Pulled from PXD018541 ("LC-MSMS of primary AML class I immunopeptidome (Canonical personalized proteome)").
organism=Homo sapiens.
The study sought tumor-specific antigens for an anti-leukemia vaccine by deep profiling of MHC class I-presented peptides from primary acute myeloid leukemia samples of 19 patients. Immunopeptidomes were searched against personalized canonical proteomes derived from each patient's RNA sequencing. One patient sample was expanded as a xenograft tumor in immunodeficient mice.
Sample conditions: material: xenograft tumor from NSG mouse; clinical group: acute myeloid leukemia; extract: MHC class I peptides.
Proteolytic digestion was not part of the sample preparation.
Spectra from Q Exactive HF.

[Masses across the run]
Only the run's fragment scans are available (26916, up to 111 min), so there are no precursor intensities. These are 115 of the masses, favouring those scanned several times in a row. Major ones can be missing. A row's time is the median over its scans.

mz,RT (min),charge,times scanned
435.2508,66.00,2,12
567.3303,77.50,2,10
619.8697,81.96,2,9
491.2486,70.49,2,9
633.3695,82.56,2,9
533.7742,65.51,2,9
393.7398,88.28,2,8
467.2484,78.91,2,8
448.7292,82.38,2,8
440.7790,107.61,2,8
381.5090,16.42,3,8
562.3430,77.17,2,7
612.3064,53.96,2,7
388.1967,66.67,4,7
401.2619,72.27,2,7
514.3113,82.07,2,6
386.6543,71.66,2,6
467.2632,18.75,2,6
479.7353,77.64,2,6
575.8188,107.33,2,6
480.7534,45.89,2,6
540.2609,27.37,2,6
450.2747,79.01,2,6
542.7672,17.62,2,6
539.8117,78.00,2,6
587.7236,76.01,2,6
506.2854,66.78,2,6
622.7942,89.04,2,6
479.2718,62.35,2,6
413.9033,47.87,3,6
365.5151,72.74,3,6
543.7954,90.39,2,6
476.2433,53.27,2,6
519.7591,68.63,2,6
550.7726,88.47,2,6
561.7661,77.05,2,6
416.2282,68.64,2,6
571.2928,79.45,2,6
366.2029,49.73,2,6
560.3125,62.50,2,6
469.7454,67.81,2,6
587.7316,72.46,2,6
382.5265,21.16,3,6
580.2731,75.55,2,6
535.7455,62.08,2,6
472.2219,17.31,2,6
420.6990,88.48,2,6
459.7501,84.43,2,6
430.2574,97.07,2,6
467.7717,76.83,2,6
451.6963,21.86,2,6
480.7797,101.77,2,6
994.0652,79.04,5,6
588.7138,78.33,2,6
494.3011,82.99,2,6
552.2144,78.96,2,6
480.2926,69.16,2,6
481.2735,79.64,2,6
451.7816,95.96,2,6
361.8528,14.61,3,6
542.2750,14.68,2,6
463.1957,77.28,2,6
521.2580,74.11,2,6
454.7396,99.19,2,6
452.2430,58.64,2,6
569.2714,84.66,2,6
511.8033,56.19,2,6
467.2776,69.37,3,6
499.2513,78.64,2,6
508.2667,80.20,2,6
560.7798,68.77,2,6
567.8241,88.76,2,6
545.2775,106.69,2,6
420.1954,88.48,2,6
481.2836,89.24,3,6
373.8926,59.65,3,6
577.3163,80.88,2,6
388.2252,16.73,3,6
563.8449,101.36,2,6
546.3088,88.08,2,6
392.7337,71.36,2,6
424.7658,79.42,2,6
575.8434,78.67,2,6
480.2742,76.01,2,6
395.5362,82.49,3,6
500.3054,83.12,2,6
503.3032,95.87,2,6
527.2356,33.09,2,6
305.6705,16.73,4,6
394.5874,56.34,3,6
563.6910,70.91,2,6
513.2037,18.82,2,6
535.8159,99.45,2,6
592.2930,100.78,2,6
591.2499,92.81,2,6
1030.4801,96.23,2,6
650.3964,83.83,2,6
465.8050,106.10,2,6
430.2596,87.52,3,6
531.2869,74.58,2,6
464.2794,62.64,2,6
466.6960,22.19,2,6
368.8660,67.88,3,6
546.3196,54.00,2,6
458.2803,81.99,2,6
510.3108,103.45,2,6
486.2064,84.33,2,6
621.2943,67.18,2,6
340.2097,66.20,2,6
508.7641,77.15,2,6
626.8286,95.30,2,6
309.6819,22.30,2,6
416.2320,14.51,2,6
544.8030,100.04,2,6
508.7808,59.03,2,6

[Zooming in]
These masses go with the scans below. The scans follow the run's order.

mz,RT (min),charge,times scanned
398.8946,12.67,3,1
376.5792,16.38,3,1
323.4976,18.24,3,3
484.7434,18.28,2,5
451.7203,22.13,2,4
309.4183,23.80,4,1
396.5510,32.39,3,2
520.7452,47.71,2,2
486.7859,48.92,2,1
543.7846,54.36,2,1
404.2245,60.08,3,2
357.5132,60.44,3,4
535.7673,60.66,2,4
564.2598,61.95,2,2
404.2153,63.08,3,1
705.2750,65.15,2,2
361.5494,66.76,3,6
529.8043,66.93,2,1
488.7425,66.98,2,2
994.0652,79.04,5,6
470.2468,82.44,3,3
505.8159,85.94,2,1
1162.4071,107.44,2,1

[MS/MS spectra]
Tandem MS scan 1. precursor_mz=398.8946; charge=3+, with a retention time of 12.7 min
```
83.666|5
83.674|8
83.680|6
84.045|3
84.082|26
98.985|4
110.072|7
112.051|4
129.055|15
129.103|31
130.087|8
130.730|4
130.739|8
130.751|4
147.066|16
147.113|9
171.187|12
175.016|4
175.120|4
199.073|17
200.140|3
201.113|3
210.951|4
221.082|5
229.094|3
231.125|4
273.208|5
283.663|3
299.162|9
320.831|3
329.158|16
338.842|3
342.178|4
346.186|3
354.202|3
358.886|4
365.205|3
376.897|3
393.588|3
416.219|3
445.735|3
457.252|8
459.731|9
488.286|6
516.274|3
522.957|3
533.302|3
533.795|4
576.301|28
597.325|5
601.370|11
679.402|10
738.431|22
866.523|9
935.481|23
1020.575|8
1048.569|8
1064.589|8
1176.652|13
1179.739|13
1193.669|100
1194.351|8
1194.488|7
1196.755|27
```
Leading candidate: GRDKHINNLK (99%)
Fragment assignments:
```
83.666|5 ?
83.674|8 ?
83.680|6 ?
84.045|3 ?
84.082|26 imm K-NH3
98.985|4 ?
110.072|7 imm H
112.051|4 ?
129.055|15 ?
129.103|31 y1-H2O
130.087|8 y1-NH3
130.730|4 ?
130.739|8 ?
130.751|4 ?
147.066|16 ?
147.113|9 y1
171.187|12 ?
175.016|4 ?
175.120|4 ?
199.073|17 ?
200.140|3 ?
201.113|3 ?
210.951|4 ?
221.082|5 ?
229.094|3 ?
231.125|4 ?
273.208|5 ?
283.663|3 ?
299.162|9 ?
320.831|3 ?
329.158|16 b3
338.842|3 ?
342.178|4 int. INN
346.186|3 ?
354.202|3 b6++
358.886|4 ?
365.205|3 ?
376.897|3 ?
393.588|3 ?
416.219|3 ?
445.735|3 ?
457.252|8 b4
459.731|9 b8-NH3++
488.286|6 y4
516.274|3 b9-NH3++
522.957|3 ?
533.302|3 ?
533.795|4 ?
576.301|28 b5-H2O
597.325|5 ?
601.370|11 y5
679.402|10 ?
738.431|22 y6
866.523|9 y7
935.481|23 b8
1020.575|8 a9
1048.569|8 b9
1064.589|8 ?
1176.652|13 ?
1179.739|13 ?
1193.669|100 ?
1194.351|8 ?
1194.488|7 ?
1196.755|27 ?
```

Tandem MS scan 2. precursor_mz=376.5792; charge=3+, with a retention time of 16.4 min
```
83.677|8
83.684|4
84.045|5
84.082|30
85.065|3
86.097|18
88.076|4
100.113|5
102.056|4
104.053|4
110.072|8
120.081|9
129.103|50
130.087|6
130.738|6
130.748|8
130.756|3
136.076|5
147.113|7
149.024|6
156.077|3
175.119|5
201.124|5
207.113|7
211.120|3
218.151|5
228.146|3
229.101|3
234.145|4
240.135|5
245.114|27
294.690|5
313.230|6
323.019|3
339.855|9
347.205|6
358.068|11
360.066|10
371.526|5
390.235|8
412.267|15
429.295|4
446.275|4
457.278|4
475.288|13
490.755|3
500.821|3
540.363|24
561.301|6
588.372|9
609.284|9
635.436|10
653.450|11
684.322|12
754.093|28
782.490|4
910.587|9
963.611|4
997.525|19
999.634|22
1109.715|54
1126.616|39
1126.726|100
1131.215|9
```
Leading candidate: ARIAKLEKAK (99%)
Fragment assignments:
```
83.677|8 ?
83.684|4 ?
84.045|5 imm E-H2O
84.082|30 imm K-NH3
85.065|3 ?
86.097|18 imm L/I
88.076|4 ?
100.113|5 ?
102.056|4 imm E
104.053|4 ?
110.072|8 ?
120.081|9 ?
129.103|50 y1-H2O
130.087|6 y1-NH3
130.738|6 ?
130.748|8 ?
130.756|3 ?
136.076|5 ?
147.113|7 y1
149.024|6 ?
156.077|3 ?
175.119|5 ?
201.124|5 y2-NH3
207.113|7 ?
211.120|3 b2-NH3
218.151|5 y2
228.146|3 b2
229.101|3 ?
234.145|4 ?
240.135|5 ?
245.114|27 ?
294.690|5 y5++
313.230|6 ?
323.019|3 ?
339.855|9 ?
347.205|6 ?
358.068|11 ?
360.066|10 ?
371.526|5 ?
390.235|8 ?
412.267|15 b4
429.295|4 ?
446.275|4 ?
457.278|4 y4-H2O
475.288|13 y4
490.755|3 ?
500.821|3 ?
540.363|24 b5
561.301|6 ?
588.372|9 y5
609.284|9 ?
635.436|10 b6-H2O
653.450|11 b6
684.322|12 ?
754.093|28 ?
782.490|4 b7
910.587|9 b8
963.611|4 b9-H2O
997.525|19 ?
999.634|22 ?
1109.715|54 ?
1126.616|39 ?
1126.726|100 ?
1131.215|9 ?
```

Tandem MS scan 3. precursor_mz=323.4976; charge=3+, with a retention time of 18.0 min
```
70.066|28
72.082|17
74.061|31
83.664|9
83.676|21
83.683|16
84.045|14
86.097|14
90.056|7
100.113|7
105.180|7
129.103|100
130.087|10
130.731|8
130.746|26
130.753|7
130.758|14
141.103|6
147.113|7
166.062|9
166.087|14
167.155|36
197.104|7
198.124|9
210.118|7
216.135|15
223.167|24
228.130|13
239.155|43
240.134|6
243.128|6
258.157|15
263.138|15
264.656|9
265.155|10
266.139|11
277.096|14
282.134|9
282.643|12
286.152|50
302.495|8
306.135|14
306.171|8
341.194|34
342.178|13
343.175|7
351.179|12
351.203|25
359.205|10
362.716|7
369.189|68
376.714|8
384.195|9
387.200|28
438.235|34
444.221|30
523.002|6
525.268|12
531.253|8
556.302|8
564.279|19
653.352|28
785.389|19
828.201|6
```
Leading candidate: RETGSSKGF (99%)
Fragment assignments:
```
70.066|28 ?
72.082|17 ?
74.061|31 imm T
83.664|9 ?
83.676|21 ?
83.683|16 ?
84.045|14 imm E-H2O
86.097|14 ?
90.056|7 ?
100.113|7 ?
105.180|7 ?
129.103|100 ?
130.087|10 ?
130.731|8 ?
130.746|26 ?
130.753|7 ?
130.758|14 ?
141.103|6 ?
147.113|7 ?
166.062|9 ?
166.087|14 y1
167.155|36 ?
197.104|7 ?
198.124|9 ?
210.118|7 ?
216.135|15 ?
223.167|24 ?
228.130|13 ?
239.155|43 ?
240.134|6 ?
243.128|6 ?
258.157|15 a2
263.138|15 y5++
264.656|9 ?
265.155|10 ?
266.139|11 ?
277.096|14 ?
282.134|9 ?
282.643|12 y6-H2O++
286.152|50 b2
302.495|8 ?
306.135|14 ?
306.171|8 ?
341.194|34 ?
342.178|13 ?
343.175|7 ?
351.179|12 ?
351.203|25 y3
359.205|10 a3
362.716|7 ?
369.189|68 b3-H2O
376.714|8 ?
384.195|9 ?
387.200|28 b3
438.235|34 y4
444.221|30 b4
523.002|6 ?
525.268|12 y5
531.253|8 b5
556.302|8 ?
564.279|19 y6-H2O
653.352|28 ?
785.389|19 b8-H2O
828.201|6 ?
```

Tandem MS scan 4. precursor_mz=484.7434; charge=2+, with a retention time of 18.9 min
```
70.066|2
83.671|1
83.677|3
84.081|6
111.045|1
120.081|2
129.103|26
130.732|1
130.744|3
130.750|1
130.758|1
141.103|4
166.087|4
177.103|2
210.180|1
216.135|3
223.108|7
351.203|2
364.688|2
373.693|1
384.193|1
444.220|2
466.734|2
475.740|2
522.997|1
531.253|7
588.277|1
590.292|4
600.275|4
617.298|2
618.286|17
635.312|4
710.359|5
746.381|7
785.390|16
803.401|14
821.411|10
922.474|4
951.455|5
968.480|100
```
The same neutral mass as scan 3, at another charge. Shared peaks include scan 3's b4, b5, y1 and y3.
Leading candidate: RETGSSKGF (99%)
Fragment assignments:
```
70.066|2 ?
83.671|1 ?
83.677|3 ?
84.081|6 imm K-NH3
111.045|1 ?
120.081|2 imm F
129.103|26 ?
130.732|1 ?
130.744|3 ?
130.750|1 ?
130.758|1 ?
141.103|4 ?
166.087|4 y1
177.103|2 ?
210.180|1 ?
216.135|3 ?
223.108|7 y2
351.203|2 y3
364.688|2 b7-H2O++
373.693|1 b7++
384.193|1 ?
444.220|2 b4
466.734|2 ?
475.740|2 precursor-H2O++
522.997|1 ?
531.253|7 b5
588.277|1 ?
590.292|4 a6
600.275|4 b6-H2O
617.298|2 ?
618.286|17 b6
635.312|4 ?
710.359|5 ?
746.381|7 b7
785.390|16 b8-H2O
803.401|14 b8
821.411|10 ?
922.474|4 ?
951.455|5 ?
968.480|100 precursor
```

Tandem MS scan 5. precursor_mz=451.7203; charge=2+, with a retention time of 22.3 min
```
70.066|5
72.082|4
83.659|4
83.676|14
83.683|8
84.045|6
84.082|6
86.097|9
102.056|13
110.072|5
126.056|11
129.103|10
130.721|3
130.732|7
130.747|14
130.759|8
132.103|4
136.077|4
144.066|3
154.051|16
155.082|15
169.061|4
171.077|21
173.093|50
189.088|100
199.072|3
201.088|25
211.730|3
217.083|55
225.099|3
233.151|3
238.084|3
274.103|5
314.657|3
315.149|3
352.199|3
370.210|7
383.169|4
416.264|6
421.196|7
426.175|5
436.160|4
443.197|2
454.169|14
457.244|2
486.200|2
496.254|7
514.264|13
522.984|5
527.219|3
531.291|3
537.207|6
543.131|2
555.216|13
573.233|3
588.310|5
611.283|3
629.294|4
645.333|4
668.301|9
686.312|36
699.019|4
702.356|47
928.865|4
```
Leading candidate: AEGGGDRQL (99%)
Fragment assignments:
```
70.066|5 ?
72.082|4 ?
83.659|4 ?
83.676|14 ?
83.683|8 ?
84.045|6 imm E-H2O
84.082|6 ?
86.097|9 imm L/I
102.056|13 imm E
110.072|5 ?
126.056|11 ?
129.103|10 ?
130.721|3 ?
130.732|7 ?
130.747|14 ?
130.759|8 ?
132.103|4 y1
136.077|4 ?
144.066|3 ?
154.051|16 ?
155.082|15 ?
169.061|4 ?
171.077|21 ?
173.093|50 a2
189.088|100 ?
199.072|3 ?
201.088|25 b2
211.730|3 ?
217.083|55 ?
225.099|3 ?
233.151|3 ?
238.084|3 ?
274.103|5 ?
314.657|3 y6-NH3++
315.149|3 ?
352.199|3 ?
370.210|7 ?
383.169|4 ?
416.264|6 y3
421.196|7 ?
426.175|5 ?
436.160|4 ?
443.197|2 ?
454.169|14 ?
457.244|2 ?
486.200|2 ?
496.254|7 ?
514.264|13 y4-NH3
522.984|5 ?
527.219|3 ?
531.291|3 y4
537.207|6 ?
543.131|2 ?
555.216|13 ?
573.233|3 ?
588.310|5 y5
611.283|3 ?
629.294|4 ?
645.333|4 y6
668.301|9 ?
686.312|36 ?
699.019|4 ?
702.356|47 y7
928.865|4 ?
```

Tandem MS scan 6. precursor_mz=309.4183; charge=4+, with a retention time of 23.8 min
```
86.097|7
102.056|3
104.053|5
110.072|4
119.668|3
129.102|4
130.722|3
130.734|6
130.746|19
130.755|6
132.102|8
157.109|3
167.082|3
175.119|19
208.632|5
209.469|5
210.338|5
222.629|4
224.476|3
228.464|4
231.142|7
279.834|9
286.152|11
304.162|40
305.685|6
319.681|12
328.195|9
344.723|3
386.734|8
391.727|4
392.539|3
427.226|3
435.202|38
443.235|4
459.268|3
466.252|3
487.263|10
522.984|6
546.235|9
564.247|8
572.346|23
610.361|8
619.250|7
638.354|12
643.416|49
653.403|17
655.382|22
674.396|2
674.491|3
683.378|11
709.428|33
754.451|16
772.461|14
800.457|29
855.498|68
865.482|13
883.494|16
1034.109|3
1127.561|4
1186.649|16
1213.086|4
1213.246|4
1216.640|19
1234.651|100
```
Leading candidate: RRMKVEMER (99%)
Fragment assignments:
```
86.097|7 ?
102.056|3 imm E
104.053|5 imm M
110.072|4 ?
119.668|3 ?
129.102|4 ?
130.722|3 ?
130.734|6 ?
130.746|19 ?
130.755|6 ?
132.102|8 ?
157.109|3 b2++
167.082|3 ?
175.119|19 y1
208.632|5 ?
209.469|5 ?
210.338|5 ?
222.629|4 b3++
224.476|3 b5+++
228.464|4 ?
231.142|7 ?
279.834|9 ?
286.152|11 y2-H2O
304.162|40 y2
305.685|6 ?
319.681|12 ?
328.195|9 ?
344.723|3 ?
386.734|8 ?
391.727|4 b6-H2O++
392.539|3 ?
427.226|3 b3-NH3
435.202|38 y3
443.235|4 ?
459.268|3 ?
466.252|3 b7++
487.263|10 ?
522.984|6 ?
546.235|9 y4-H2O
564.247|8 y4
572.346|23 b4
610.361|8 ?
619.250|7 ?
638.354|12 ?
643.416|49 ?
653.403|17 b5-H2O
655.382|22 ?
674.396|2 ?
674.491|3 ?
683.378|11 ?
709.428|33 ?
754.451|16 ?
772.461|14 a6
800.457|29 b6
855.498|68 ?
865.482|13 ?
883.494|16 ?
1034.109|3 ?
1127.561|4 ?
1186.649|16 ?
1213.086|4 ?
1213.246|4 ?
1216.640|19 ?
1234.651|100 precursor
```

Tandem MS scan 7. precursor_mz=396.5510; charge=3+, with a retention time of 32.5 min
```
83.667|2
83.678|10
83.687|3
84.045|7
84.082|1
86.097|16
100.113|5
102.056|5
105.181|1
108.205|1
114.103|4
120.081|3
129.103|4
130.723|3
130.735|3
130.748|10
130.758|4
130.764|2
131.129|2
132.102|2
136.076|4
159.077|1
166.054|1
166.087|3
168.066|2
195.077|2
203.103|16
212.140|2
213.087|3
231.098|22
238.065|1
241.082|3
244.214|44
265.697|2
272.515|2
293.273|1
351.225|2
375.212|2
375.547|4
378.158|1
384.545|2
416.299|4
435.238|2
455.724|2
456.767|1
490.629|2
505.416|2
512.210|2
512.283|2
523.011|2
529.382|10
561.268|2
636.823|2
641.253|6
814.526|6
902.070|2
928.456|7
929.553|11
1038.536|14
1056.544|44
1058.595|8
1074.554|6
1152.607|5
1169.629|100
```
Leading candidate: EEDREIRKL (99%)
Fragment assignments:
```
83.667|2 ?
83.678|10 ?
83.687|3 ?
84.045|7 imm E-H2O
84.082|1 imm K-NH3
86.097|16 imm L/I
100.113|5 ?
102.056|5 a1
105.181|1 ?
108.205|1 ?
114.103|4 ?
120.081|3 ?
129.103|4 ?
130.723|3 ?
130.735|3 ?
130.748|10 ?
130.758|4 ?
130.764|2 ?
131.129|2 ?
132.102|2 y1
136.076|4 ?
159.077|1 ?
166.054|1 ?
166.087|3 ?
168.066|2 ?
195.077|2 ?
203.103|16 ?
212.140|2 ?
213.087|3 ?
231.098|22 a2
238.065|1 ?
241.082|3 b2-H2O
244.214|44 ?
265.697|2 ?
272.515|2 ?
293.273|1 ?
351.225|2 ?
375.212|2 ?
375.547|4 ?
378.158|1 ?
384.545|2 ?
416.299|4 y3
435.238|2 ?
455.724|2 b7-H2O++
456.767|1 y7-NH3++
490.629|2 ?
505.416|2 ?
512.210|2 b4-H2O
512.283|2 ?
523.011|2 ?
529.382|10 y4
561.268|2 ?
636.823|2 ?
641.253|6 b5-H2O
814.526|6 y6
902.070|2 ?
928.456|7 b7
929.553|11 y7
1038.536|14 b8-H2O
1056.544|44 b8
1058.595|8 y8
1074.554|6 ?
1152.607|5 ?
1169.629|100 ?
```

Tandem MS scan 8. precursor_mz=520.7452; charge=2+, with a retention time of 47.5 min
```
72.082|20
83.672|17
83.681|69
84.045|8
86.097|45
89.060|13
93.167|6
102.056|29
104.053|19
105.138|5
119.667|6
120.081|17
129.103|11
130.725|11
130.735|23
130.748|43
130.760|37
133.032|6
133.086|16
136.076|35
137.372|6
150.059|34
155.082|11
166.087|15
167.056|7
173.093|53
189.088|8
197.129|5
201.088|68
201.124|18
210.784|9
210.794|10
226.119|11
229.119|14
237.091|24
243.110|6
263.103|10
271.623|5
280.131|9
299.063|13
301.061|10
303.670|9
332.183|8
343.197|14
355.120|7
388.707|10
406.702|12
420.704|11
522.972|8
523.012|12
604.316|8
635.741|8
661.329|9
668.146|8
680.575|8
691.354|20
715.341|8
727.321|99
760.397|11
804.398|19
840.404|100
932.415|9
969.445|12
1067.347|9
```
Leading candidate: AEIGRNYSM (99%)
Fragment assignments:
```
72.082|20 ?
83.672|17 ?
83.681|69 ?
84.045|8 imm E-H2O
86.097|45 imm L/I
89.060|13 ?
93.167|6 ?
102.056|29 imm E
104.053|19 imm M
105.138|5 ?
119.667|6 ?
120.081|17 ?
129.103|11 ?
130.725|11 ?
130.735|23 ?
130.748|43 ?
130.760|37 ?
133.032|6 ?
133.086|16 ?
136.076|35 imm Y
137.372|6 ?
150.059|34 y1
155.082|11 ?
166.087|15 ?
167.056|7 ?
173.093|53 a2
189.088|8 ?
197.129|5 ?
201.088|68 b2
201.124|18 ?
210.784|9 ?
210.794|10 ?
226.119|11 ?
229.119|14 ?
237.091|24 y2
243.110|6 ?
263.103|10 ?
271.623|5 ?
280.131|9 ?
299.063|13 ?
301.061|10 ?
303.670|9 ?
332.183|8 ?
343.197|14 ?
355.120|7 ?
388.707|10 ?
406.702|12 ?
420.704|11 y7++
522.972|8 ?
523.012|12 ?
604.316|8 ?
635.741|8 ?
661.329|9 ?
668.146|8 ?
680.575|8 ?
691.354|20 ?
715.341|8 ?
727.321|99 y6
760.397|11 ?
804.398|19 b7
840.404|100 y7
932.415|9 ?
969.445|12 y8
1067.347|9 ?
```

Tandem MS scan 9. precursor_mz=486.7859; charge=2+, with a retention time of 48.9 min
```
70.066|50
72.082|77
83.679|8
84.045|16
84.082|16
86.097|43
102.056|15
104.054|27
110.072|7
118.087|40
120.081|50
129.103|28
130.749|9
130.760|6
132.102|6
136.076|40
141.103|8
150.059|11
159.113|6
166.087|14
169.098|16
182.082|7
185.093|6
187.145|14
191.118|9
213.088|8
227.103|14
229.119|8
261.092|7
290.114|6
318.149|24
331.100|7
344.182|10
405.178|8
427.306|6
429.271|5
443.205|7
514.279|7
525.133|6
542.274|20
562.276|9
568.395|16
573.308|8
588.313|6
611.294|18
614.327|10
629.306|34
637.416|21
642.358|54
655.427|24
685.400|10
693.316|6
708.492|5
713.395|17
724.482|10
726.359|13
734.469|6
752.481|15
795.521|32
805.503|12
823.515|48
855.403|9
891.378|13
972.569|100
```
Leading candidate: GRKLISPAM (99%)
Fragment assignments:
```
70.066|50 imm P
72.082|77 ?
83.679|8 ?
84.045|16 ?
84.082|16 imm K-NH3
86.097|43 imm L/I
102.056|15 ?
104.054|27 imm M
110.072|7 ?
118.087|40 ?
120.081|50 ?
129.103|28 ?
130.749|9 ?
130.760|6 ?
132.102|6 ?
136.076|40 ?
141.103|8 ?
150.059|11 y1
159.113|6 ?
166.087|14 ?
169.098|16 ?
182.082|7 ?
185.093|6 ?
187.145|14 ?
191.118|9 ?
213.088|8 ?
227.103|14 ?
229.119|8 ?
261.092|7 ?
290.114|6 ?
318.149|24 y3
331.100|7 ?
344.182|10 ?
405.178|8 y4
427.306|6 ?
429.271|5 ?
443.205|7 ?
514.279|7 ?
525.133|6 ?
542.274|20 ?
562.276|9 ?
568.395|16 b5
573.308|8 ?
588.313|6 ?
611.294|18 ?
614.327|10 ?
629.306|34 ?
637.416|21 b6-H2O
642.358|54 ?
655.427|24 b6
685.400|10 ?
693.316|6 ?
708.492|5 ?
713.395|17 ?
724.482|10 a7
726.359|13 ?
734.469|6 b7-H2O
752.481|15 b7
795.521|32 a8
805.503|12 b8-H2O
823.515|48 b8
855.403|9 ?
891.378|13 ?
972.569|100 precursor
```

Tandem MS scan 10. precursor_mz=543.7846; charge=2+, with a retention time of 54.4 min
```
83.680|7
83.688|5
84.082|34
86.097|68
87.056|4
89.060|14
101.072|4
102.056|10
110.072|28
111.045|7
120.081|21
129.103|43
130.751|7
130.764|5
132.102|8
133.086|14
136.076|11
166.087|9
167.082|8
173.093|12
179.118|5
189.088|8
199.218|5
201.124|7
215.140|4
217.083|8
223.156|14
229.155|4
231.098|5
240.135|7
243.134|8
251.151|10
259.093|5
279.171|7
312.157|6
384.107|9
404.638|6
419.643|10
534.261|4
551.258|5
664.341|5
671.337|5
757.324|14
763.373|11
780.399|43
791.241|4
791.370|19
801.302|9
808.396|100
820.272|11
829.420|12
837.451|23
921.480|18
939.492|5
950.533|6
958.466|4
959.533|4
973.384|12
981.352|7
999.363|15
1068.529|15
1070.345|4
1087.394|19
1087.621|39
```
Leading candidate: KEIENGHIF (99%)
Fragment assignments:
```
83.680|7 ?
83.688|5 ?
84.082|34 imm K-NH3
86.097|68 imm L/I
87.056|4 imm N
89.060|14 ?
101.072|4 ?
102.056|10 imm E
110.072|28 imm H
111.045|7 ?
120.081|21 imm F
129.103|43 ?
130.751|7 ?
130.764|5 ?
132.102|8 ?
133.086|14 ?
136.076|11 ?
166.087|9 y1
167.082|8 ?
173.093|12 ?
179.118|5 ?
189.088|8 ?
199.218|5 ?
201.124|7 ?
215.140|4 ?
217.083|8 ?
223.156|14 ?
229.155|4 ?
231.098|5 ?
240.135|7 b2-H2O
243.134|8 ?
251.151|10 ?
259.093|5 ?
279.171|7 y2
312.157|6 ?
384.107|9 ?
404.638|6 ?
419.643|10 ?
534.261|4 ?
551.258|5 ?
664.341|5 ?
671.337|5 b6
757.324|14 ?
763.373|11 ?
780.399|43 a7
791.241|4 ?
791.370|19 b7-NH3
801.302|9 ?
808.396|100 b7
820.272|11 ?
829.420|12 y7
837.451|23 ?
921.480|18 b8
939.492|5 ?
950.533|6 ?
958.466|4 y8
959.533|4 ?
973.384|12 ?
981.352|7 ?
999.363|15 ?
1068.529|15 ?
1070.345|4 ?
1087.394|19 ?
1087.621|39 ?
```

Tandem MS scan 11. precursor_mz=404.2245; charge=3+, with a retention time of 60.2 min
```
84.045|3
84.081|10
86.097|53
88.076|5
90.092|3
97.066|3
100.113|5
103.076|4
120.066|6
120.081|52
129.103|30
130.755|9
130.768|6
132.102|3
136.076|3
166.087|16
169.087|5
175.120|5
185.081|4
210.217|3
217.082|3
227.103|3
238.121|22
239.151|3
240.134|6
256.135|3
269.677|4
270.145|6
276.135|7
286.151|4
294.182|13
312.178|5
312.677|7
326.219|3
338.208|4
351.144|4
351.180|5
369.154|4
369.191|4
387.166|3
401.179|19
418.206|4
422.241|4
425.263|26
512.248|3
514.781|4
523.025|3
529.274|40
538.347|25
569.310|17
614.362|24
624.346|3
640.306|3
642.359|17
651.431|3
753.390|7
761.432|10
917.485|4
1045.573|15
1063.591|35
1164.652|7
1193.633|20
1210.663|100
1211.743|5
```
Leading candidate: REDKIFQKF (98%)
Fragment assignments:
```
84.045|3 imm E-H2O
84.081|10 imm K-NH3
86.097|53 imm L/I
88.076|5 ?
90.092|3 ?
97.066|3 ?
100.113|5 ?
103.076|4 ?
120.066|6 ?
120.081|52 imm F
129.103|30 ?
130.755|9 ?
130.768|6 ?
132.102|3 ?
136.076|3 ?
166.087|16 y1
169.087|5 ?
175.120|5 ?
185.081|4 ?
210.217|3 ?
217.082|3 ?
227.103|3 ?
238.121|22 ?
239.151|3 ?
240.134|6 ?
256.135|3 b4-H2O++
269.677|4 ?
270.145|6 ?
276.135|7 ?
286.151|4 b2
294.182|13 y2
312.178|5 ?
312.677|7 b5-H2O++
326.219|3 ?
338.208|4 ?
351.144|4 ?
351.180|5 ?
369.154|4 ?
369.191|4 ?
387.166|3 ?
401.179|19 b3
418.206|4 ?
422.241|4 y3
425.263|26 ?
512.248|3 b4-NH3
514.781|4 b8-NH3++
523.025|3 ?
529.274|40 b4
538.347|25 ?
569.310|17 y4
614.362|24 a5
624.346|3 b5-H2O
640.306|3 ?
642.359|17 b5
651.431|3 ?
753.390|7 ?
761.432|10 ?
917.485|4 b7
1045.573|15 b8
1063.591|35 ?
1164.652|7 ?
1193.633|20 ?
1210.663|100 precursor
1211.743|5 ?
```

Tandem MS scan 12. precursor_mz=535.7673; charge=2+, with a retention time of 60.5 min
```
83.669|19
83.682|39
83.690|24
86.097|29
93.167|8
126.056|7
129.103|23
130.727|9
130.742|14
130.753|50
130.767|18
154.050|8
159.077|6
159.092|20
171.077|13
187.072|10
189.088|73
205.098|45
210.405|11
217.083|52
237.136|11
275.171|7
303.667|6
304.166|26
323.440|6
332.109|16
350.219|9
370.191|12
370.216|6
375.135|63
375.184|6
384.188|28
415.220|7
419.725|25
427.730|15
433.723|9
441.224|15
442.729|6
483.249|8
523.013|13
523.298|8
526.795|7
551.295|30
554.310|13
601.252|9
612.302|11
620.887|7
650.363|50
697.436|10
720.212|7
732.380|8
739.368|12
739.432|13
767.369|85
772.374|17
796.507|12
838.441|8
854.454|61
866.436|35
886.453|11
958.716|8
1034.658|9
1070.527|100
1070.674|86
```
Leading candidate: SEDGKIHVW (99%)
Fragment assignments:
```
83.669|19 ?
83.682|39 ?
83.690|24 ?
86.097|29 imm L/I
93.167|8 ?
126.056|7 ?
129.103|23 ?
130.727|9 ?
130.742|14 ?
130.753|50 ?
130.767|18 ?
154.050|8 ?
159.077|6 ?
159.092|20 imm W
171.077|13 ?
187.072|10 ?
189.088|73 a2
205.098|45 y1
210.405|11 ?
217.083|52 b2
237.136|11 int. HV
275.171|7 ?
303.667|6 ?
304.166|26 y2
323.440|6 ?
332.109|16 b3
350.219|9 int. IHV
370.191|12 ?
370.216|6 y6++
375.135|63 ?
375.184|6 b7-H2O++
384.188|28 b7++
415.220|7 ?
419.725|25 ?
427.730|15 y7++
433.723|9 b8++
441.224|15 y3
442.729|6 ?
483.249|8 y8-H2O++
523.013|13 ?
523.298|8 ?
526.795|7 ?
551.295|30 ?
554.310|13 y4
601.252|9 ?
612.302|11 b6-H2O
620.887|7 ?
650.363|50 ?
697.436|10 ?
720.212|7 ?
732.380|8 ?
739.368|12 ?
739.432|13 y6
767.369|85 b7
772.374|17 ?
796.507|12 ?
838.441|8 a8
854.454|61 y7
866.436|35 b8
886.453|11 ?
958.716|8 ?
1034.658|9 ?
1070.527|100 precursor
1070.674|86 ?
```

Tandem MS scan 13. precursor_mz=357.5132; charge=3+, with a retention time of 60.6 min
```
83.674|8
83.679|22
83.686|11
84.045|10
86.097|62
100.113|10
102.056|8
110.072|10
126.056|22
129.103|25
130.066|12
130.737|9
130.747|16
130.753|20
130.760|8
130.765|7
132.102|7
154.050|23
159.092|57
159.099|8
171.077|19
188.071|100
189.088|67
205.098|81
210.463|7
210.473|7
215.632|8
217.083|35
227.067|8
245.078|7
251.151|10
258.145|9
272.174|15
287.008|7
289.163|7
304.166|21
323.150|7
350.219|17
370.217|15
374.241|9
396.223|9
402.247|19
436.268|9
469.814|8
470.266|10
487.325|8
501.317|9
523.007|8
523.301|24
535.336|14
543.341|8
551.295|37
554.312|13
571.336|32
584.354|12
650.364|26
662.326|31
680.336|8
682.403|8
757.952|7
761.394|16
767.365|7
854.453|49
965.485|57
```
Same neutral mass as scan 12, in a different charge state and at about the same time. Recurring here: scan 12's b2, b7, y1, y2, y4, y6++ and y7.
Leading candidate: SEDGKIHVW (99%)
Fragment assignments:
```
83.674|8 ?
83.679|22 ?
83.686|11 ?
84.045|10 imm E-H2O
86.097|62 imm L/I
100.113|10 ?
102.056|8 imm E
110.072|10 imm H
126.056|22 ?
129.103|25 ?
130.066|12 ?
130.737|9 ?
130.747|16 ?
130.753|20 ?
130.760|8 ?
130.765|7 ?
132.102|7 ?
154.050|23 ?
159.092|57 imm W
159.099|8 ?
171.077|19 ?
188.071|100 ?
189.088|67 a2
205.098|81 y1
210.463|7 ?
210.473|7 ?
215.632|8 ?
217.083|35 b2
227.067|8 ?
245.078|7 ?
251.151|10 ?
258.145|9 ?
272.174|15 ?
287.008|7 ?
289.163|7 ?
304.166|21 y2
323.150|7 ?
350.219|17 int. IHV
370.217|15 y6++
374.241|9 ?
396.223|9 ?
402.247|19 ?
436.268|9 int. GKIH
469.814|8 ?
470.266|10 ?
487.325|8 ?
501.317|9 ?
523.007|8 ?
523.301|24 ?
535.336|14 ?
543.341|8 ?
551.295|37 ?
554.312|13 y4
571.336|32 ?
584.354|12 ?
650.364|26 ?
662.326|31 ?
680.336|8 ?
682.403|8 y5
757.952|7 ?
761.394|16 ?
767.365|7 b7
854.453|49 y7
965.485|57 y8-H2O
```

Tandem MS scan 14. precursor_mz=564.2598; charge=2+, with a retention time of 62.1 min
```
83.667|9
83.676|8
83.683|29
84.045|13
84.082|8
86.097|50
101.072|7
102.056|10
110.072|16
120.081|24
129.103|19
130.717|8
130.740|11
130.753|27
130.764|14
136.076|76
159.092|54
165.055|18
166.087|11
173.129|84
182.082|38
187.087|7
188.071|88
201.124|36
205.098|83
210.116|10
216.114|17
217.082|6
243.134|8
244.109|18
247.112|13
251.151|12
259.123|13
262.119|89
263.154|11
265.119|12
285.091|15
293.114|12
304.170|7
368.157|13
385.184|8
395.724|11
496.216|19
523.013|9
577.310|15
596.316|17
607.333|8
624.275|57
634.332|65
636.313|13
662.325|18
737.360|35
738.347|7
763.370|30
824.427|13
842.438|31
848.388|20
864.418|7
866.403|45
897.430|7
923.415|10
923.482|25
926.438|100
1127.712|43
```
Leading candidate: TEHQQLEGW (99%)
Fragment assignments:
```
83.667|9 ?
83.676|8 ?
83.683|29 ?
84.045|13 imm E-H2O
84.082|8 ?
86.097|50 imm L/I
101.072|7 imm Q
102.056|10 imm E
110.072|16 imm H
120.081|24 ?
129.103|19 ?
130.717|8 ?
130.740|11 ?
130.753|27 ?
130.764|14 ?
136.076|76 ?
159.092|54 imm W
165.055|18 ?
166.087|11 ?
173.129|84 ?
182.082|38 ?
187.087|7 y1-H2O
188.071|88 ?
201.124|36 ?
205.098|83 y1
210.116|10 ?
216.114|17 ?
217.082|6 ?
243.134|8 ?
244.109|18 y2-H2O
247.112|13 ?
251.151|12 ?
259.123|13 ?
262.119|89 y2
263.154|11 ?
265.119|12 ?
285.091|15 ?
293.114|12 ?
304.170|7 ?
368.157|13 b3
385.184|8 ?
395.724|11 ?
496.216|19 b4
523.013|9 ?
577.310|15 ?
596.316|17 ?
607.333|8 ?
624.275|57 b5
634.332|65 ?
636.313|13 ?
662.325|18 ?
737.360|35 b6
738.347|7 ?
763.370|30 ?
824.427|13 ?
842.438|31 ?
848.388|20 b7-H2O
864.418|7 ?
866.403|45 b7
897.430|7 y7
923.415|10 ?
923.482|25 ?
926.438|100 ?
1127.712|43 ?
```

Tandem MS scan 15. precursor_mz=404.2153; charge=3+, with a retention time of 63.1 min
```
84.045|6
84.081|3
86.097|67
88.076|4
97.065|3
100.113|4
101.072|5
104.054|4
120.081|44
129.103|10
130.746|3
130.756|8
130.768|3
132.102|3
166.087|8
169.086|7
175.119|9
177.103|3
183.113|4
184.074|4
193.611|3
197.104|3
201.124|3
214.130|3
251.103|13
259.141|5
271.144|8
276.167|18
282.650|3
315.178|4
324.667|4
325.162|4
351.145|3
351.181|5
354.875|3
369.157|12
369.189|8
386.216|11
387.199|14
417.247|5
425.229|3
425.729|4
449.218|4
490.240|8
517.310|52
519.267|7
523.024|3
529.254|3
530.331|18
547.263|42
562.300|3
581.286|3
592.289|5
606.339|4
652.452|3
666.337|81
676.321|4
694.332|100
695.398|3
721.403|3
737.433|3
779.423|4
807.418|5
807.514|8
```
Leading candidate: GRFEGFIQTR (99%)
Fragment assignments:
```
84.045|6 imm E-H2O
84.081|3 ?
86.097|67 imm L/I
88.076|4 ?
97.065|3 ?
100.113|4 ?
101.072|5 imm Q
104.054|4 ?
120.081|44 imm F
129.103|10 ?
130.746|3 ?
130.756|8 ?
130.768|3 ?
132.102|3 ?
166.087|8 ?
169.086|7 ?
175.119|9 y1
177.103|3 ?
183.113|4 ?
184.074|4 ?
193.611|3 y3-H2O++
197.104|3 b2-NH3
201.124|3 ?
214.130|3 b2
251.103|13 ?
259.141|5 y2-NH3
271.144|8 ?
276.167|18 y2
282.650|3 ?
315.178|4 ?
324.667|4 ?
325.162|4 ?
351.145|3 ?
351.181|5 ?
354.875|3 ?
369.157|12 ?
369.189|8 ?
386.216|11 y3-H2O
387.199|14 y3-NH3
417.247|5 ?
425.229|3 ?
425.729|4 y7++
449.218|4 ?
490.240|8 b4
517.310|52 y4
519.267|7 a5
523.024|3 ?
529.254|3 b5-H2O
530.331|18 ?
547.263|42 b5
562.300|3 ?
581.286|3 ?
592.289|5 ?
606.339|4 ?
652.452|3 ?
666.337|81 a6
676.321|4 b6-H2O
694.332|100 b6
695.398|3 ?
721.403|3 y6
737.433|3 ?
779.423|4 a7
807.418|5 b7
807.514|8 ?
```

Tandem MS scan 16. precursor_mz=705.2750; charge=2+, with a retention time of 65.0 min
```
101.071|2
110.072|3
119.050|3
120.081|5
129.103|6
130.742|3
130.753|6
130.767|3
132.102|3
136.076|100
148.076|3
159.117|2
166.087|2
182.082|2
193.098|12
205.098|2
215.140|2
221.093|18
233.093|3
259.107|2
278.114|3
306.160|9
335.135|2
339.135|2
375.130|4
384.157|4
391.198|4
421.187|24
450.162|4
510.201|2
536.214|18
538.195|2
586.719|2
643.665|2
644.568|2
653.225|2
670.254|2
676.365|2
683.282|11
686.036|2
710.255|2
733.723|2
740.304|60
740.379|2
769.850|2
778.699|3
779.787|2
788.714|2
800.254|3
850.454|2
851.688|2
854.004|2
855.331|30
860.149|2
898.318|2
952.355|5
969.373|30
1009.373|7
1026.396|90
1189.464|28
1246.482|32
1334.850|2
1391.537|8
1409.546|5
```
Leading candidate: YGYGNDGFDDRM (99%)
Fragment assignments:
```
101.071|2 ?
110.072|3 ?
119.050|3 ?
120.081|5 imm F
129.103|6 ?
130.742|3 ?
130.753|6 ?
130.767|3 ?
132.102|3 ?
136.076|100 imm Y
148.076|3 ?
159.117|2 ?
166.087|2 ?
182.082|2 ?
193.098|12 a2
205.098|2 int. GF
215.140|2 ?
221.093|18 b2
233.093|3 ?
259.107|2 ?
278.114|3 int. GYG
306.160|9 y2
335.135|2 int. YGN
339.135|2 ?
375.130|4 ?
384.157|4 b3
391.198|4 ?
421.187|24 y3
450.162|4 int. YGND
510.201|2 ?
536.214|18 y4
538.195|2 b5-NH3
586.719|2 y10-NH3++
643.665|2 ?
644.568|2 ?
653.225|2 b6-NH3
670.254|2 b6
676.365|2 ?
683.282|11 y5
686.036|2 ?
710.255|2 ?
733.723|2 ?
740.304|60 y6
740.379|2 ?
769.850|2 ?
778.699|3 ?
779.787|2 ?
788.714|2 ?
800.254|3 ?
850.454|2 ?
851.688|2 ?
854.004|2 ?
855.331|30 y7
860.149|2 ?
898.318|2 ?
952.355|5 y8-NH3
969.373|30 y8
1009.373|7 y9-NH3
1026.396|90 y9
1189.464|28 y10
1246.482|32 y11
1334.850|2 ?
1391.537|8 ?
1409.546|5 precursor
```

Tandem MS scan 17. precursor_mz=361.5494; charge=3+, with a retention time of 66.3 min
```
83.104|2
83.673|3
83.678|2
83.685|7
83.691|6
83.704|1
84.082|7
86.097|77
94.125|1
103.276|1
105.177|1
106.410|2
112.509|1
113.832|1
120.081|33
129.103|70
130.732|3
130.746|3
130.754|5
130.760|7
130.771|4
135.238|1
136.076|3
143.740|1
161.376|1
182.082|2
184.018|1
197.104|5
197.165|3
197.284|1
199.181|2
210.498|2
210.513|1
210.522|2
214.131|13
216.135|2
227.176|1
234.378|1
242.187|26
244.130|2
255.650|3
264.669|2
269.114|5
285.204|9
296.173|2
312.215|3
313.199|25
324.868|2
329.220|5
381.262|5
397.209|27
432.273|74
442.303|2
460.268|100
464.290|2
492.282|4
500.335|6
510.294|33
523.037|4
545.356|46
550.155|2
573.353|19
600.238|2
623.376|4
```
Leading candidate: GRVFIIKSY (99%)
Fragment assignments:
```
83.104|2 ?
83.673|3 ?
83.678|2 ?
83.685|7 ?
83.691|6 ?
83.704|1 ?
84.082|7 imm K-NH3
86.097|77 imm L/I
94.125|1 ?
103.276|1 ?
105.177|1 ?
106.410|2 ?
112.509|1 ?
113.832|1 ?
120.081|33 imm F
129.103|70 ?
130.732|3 ?
130.746|3 ?
130.754|5 ?
130.760|7 ?
130.771|4 ?
135.238|1 ?
136.076|3 imm Y
143.740|1 ?
161.376|1 ?
182.082|2 y1
184.018|1 ?
197.104|5 b2-NH3
197.165|3 ?
197.284|1 ?
199.181|2 int. II-CO
210.498|2 ?
210.513|1 ?
210.522|2 ?
214.131|13 b2
216.135|2 int. KS
227.176|1 int. II
234.378|1 ?
242.187|26 int. IK
244.130|2 ?
255.650|3 y4++
264.669|2 ?
269.114|5 y2
285.204|9 a3
296.173|2 b3-NH3
312.215|3 ?
313.199|25 b3
324.868|2 ?
329.220|5 int. IKS
381.262|5 ?
397.209|27 y3
432.273|74 a4
442.303|2 int. IIKS
460.268|100 b4
464.290|2 ?
492.282|4 y4-H2O
500.335|6 ?
510.294|33 y4
523.037|4 ?
545.356|46 a5
550.155|2 ?
573.353|19 b5
600.238|2 ?
623.376|4 y5
```

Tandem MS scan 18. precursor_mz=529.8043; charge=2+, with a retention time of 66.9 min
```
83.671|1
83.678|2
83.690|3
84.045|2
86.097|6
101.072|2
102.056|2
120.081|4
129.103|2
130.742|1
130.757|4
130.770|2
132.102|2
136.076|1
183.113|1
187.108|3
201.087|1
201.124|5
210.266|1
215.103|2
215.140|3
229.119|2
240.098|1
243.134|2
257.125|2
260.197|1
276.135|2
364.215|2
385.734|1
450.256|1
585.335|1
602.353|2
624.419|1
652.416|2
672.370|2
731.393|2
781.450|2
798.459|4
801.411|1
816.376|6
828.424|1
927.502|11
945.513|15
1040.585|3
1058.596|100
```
Leading candidate: not identified

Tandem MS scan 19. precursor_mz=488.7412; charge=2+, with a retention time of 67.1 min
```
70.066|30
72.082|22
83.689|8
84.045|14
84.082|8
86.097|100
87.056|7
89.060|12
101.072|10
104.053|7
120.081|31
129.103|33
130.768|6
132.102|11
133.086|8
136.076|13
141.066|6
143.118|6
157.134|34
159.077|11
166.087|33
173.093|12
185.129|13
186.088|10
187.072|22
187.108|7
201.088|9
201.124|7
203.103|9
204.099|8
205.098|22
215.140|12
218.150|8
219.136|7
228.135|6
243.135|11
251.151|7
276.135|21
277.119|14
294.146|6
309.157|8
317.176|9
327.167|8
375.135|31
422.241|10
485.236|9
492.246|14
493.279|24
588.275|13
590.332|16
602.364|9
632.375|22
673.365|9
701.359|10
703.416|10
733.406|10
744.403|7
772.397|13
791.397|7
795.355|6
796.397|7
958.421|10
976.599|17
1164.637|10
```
Leading candidate: GELNAPTQF (99%)
Fragment assignments:
```
70.066|30 imm P
72.082|22 ?
83.689|8 ?
84.045|14 imm E-H2O
84.082|8 ?
86.097|100 imm L/I
87.056|7 imm N
89.060|12 ?
101.072|10 imm Q
104.053|7 ?
120.081|31 imm F
129.103|33 ?
130.768|6 ?
132.102|11 ?
133.086|8 ?
136.076|13 ?
141.066|6 ?
143.118|6 ?
157.134|34 ?
159.077|11 a2
166.087|33 y1
173.093|12 ?
185.129|13 ?
186.088|10 ?
187.072|22 b2
187.108|7 ?
201.088|9 ?
201.124|7 ?
203.103|9 ?
204.099|8 ?
205.098|22 ?
215.140|12 ?
218.150|8 ?
219.136|7 ?
228.135|6 ?
243.135|11 ?
251.151|7 ?
276.135|21 y2-H2O
277.119|14 y2-NH3
294.146|6 y2
309.157|8 int. PTQ-H2O
317.176|9 ?
327.167|8 int. PTQ
375.135|31 ?
422.241|10 ?
485.236|9 b5
492.246|14 y4
493.279|24 ?
588.275|13 ?
590.332|16 ?
602.364|9 ?
632.375|22 ?
673.365|9 ?
701.359|10 ?
703.416|10 ?
733.406|10 ?
744.403|7 ?
772.397|13 y7-H2O
791.397|7 ?
795.355|6 ?
796.397|7 ?
958.421|10 ?
976.599|17 ?
1164.637|10 ?
```

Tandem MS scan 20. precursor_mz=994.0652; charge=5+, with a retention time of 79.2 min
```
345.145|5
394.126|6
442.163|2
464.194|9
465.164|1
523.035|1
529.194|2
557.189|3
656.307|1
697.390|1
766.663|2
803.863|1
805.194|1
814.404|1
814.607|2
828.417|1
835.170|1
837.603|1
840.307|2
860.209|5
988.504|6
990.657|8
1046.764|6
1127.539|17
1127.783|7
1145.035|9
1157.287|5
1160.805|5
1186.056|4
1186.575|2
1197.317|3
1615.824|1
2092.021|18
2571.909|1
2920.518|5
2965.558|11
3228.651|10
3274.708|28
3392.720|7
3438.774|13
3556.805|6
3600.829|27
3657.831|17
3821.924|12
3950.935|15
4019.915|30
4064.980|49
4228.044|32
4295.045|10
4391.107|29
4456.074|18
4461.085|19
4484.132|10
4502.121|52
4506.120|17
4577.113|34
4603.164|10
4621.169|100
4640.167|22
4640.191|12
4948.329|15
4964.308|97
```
Leading candidate: no peptide assigned

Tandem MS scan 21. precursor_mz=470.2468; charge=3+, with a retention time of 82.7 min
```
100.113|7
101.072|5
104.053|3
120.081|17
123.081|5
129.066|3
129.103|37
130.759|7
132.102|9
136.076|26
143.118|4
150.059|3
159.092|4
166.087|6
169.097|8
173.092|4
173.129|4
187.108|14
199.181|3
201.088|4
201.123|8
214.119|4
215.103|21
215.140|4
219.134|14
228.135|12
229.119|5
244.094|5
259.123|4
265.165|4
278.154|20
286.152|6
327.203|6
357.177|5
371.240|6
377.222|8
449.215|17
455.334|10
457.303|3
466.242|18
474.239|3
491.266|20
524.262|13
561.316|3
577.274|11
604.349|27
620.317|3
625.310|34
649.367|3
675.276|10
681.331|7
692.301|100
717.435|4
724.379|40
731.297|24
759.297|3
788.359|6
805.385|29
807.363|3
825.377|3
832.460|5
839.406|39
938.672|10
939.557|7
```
Leading candidate: REYQDLLNVKM (99%)
Fragment assignments:
```
100.113|7 ?
101.072|5 imm Q
104.053|3 imm M
120.081|17 ?
123.081|5 ?
129.066|3 ?
129.103|37 ?
130.759|7 ?
132.102|9 ?
136.076|26 imm Y
143.118|4 ?
150.059|3 y1
159.092|4 ?
166.087|6 ?
169.097|8 ?
173.092|4 ?
173.129|4 ?
187.108|14 ?
199.181|3 ?
201.088|4 ?
201.123|8 ?
214.119|4 ?
215.103|21 ?
215.140|4 ?
219.134|14 ?
228.135|12 ?
229.119|5 ?
244.094|5 ?
259.123|4 ?
265.165|4 ?
278.154|20 y2
286.152|6 b2
327.203|6 int. LNV
357.177|5 int. QDL
371.240|6 ?
377.222|8 y3
449.215|17 b3
455.334|10 ?
457.303|3 ?
466.242|18 ?
474.239|3 y4-NH3
491.266|20 y4
524.262|13 ?
561.316|3 ?
577.274|11 b4
604.349|27 y5
620.317|3 ?
625.310|34 ?
649.367|3 ?
675.276|10 b5-NH3
681.331|7 ?
692.301|100 b5
717.435|4 y6
724.379|40 ?
731.297|24 ?
759.297|3 ?
788.359|6 b6-NH3
805.385|29 b6
807.363|3 ?
825.377|3 ?
832.460|5 y7
839.406|39 ?
938.672|10 ?
939.557|7 ?
```

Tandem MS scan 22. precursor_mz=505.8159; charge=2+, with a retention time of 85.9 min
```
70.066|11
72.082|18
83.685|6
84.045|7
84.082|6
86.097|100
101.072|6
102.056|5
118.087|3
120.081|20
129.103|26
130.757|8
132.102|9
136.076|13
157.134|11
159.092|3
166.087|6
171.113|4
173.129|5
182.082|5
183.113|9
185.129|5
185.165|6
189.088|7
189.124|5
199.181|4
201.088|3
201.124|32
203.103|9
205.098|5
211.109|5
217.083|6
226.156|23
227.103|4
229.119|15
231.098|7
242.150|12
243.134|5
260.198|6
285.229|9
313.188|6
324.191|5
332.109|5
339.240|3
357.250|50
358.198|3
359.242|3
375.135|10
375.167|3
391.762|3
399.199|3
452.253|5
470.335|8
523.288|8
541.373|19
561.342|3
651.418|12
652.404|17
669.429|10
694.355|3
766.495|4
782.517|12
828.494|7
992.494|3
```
Leading candidate: EVIQALPKL (99%)
Fragment assignments:
```
70.066|11 imm P
72.082|18 imm V
83.685|6 ?
84.045|7 imm E-H2O
84.082|6 imm K-NH3
86.097|100 imm L/I
101.072|6 imm Q
102.056|5 a1
118.087|3 ?
120.081|20 ?
129.103|26 ?
130.757|8 ?
132.102|9 y1
136.076|13 ?
157.134|11 int. AL-CO
159.092|3 ?
166.087|6 ?
171.113|4 ?
173.129|5 ?
182.082|5 ?
183.113|9 ?
185.129|5 int. AL
185.165|6 ?
189.088|7 ?
189.124|5 ?
199.181|4 ?
201.088|3 ?
201.124|32 a2
203.103|9 ?
205.098|5 ?
211.109|5 b2-H2O
217.083|6 ?
226.156|23 int. PK
227.103|4 ?
229.119|15 b2
231.098|7 ?
242.150|12 int. IQ
243.134|5 ?
260.198|6 y2
285.229|9 ?
313.188|6 int. IQA
324.191|5 b3-H2O
332.109|5 ?
339.240|3 y3-H2O
357.250|50 y3
358.198|3 ?
359.242|3 ?
375.135|10 ?
375.167|3 ?
391.762|3 y7++
399.199|3 ?
452.253|5 b4-H2O
470.335|8 y4
523.288|8 b5-H2O
541.373|19 y5
561.342|3 ?
651.418|12 ?
652.404|17 y6-NH3
669.429|10 y6
694.355|3 ?
766.495|4 ?
782.517|12 y7
828.494|7 ?
992.494|3 ?
```

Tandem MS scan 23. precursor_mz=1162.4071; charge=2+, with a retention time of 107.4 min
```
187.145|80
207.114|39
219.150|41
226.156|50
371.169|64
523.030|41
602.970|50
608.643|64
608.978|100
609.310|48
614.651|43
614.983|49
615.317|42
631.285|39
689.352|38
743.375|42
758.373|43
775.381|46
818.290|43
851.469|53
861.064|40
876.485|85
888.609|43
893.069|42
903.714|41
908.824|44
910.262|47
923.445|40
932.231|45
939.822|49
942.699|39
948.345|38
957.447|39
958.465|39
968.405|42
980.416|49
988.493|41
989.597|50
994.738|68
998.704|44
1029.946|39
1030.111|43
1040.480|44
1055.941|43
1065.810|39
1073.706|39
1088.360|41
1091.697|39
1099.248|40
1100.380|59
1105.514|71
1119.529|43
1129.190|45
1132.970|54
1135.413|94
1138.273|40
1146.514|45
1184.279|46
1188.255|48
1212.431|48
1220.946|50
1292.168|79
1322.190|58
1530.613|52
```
Leading candidate: unidentified

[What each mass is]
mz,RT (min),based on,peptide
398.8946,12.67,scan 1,GRDKHINNLK
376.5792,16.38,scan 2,ARIAKLEKAK
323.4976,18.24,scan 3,RETGSSKGF
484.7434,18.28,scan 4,RETGSSKGF
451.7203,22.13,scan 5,AEGGGDRQL
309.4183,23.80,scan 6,RRMKVEMER
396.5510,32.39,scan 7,EEDREIRKL
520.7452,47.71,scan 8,AEIGRNYSM
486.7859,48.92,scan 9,GRKLISPAM
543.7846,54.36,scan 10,KEIENGHIF
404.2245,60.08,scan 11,REDKIFQKF
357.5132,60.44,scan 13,SEDGKIHVW
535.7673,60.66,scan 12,SEDGKIHVW
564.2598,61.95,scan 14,TEHQQLEGW
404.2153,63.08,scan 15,GRFEGFIQTR
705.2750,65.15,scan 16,YGYGNDGFDDRM
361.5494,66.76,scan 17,GRVFIIKSY
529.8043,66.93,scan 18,no label
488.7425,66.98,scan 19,GELNAPTQF
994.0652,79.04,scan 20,no label
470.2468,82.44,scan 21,REYQDLLNVKM
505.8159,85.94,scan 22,EVIQALPKL
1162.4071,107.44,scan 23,no label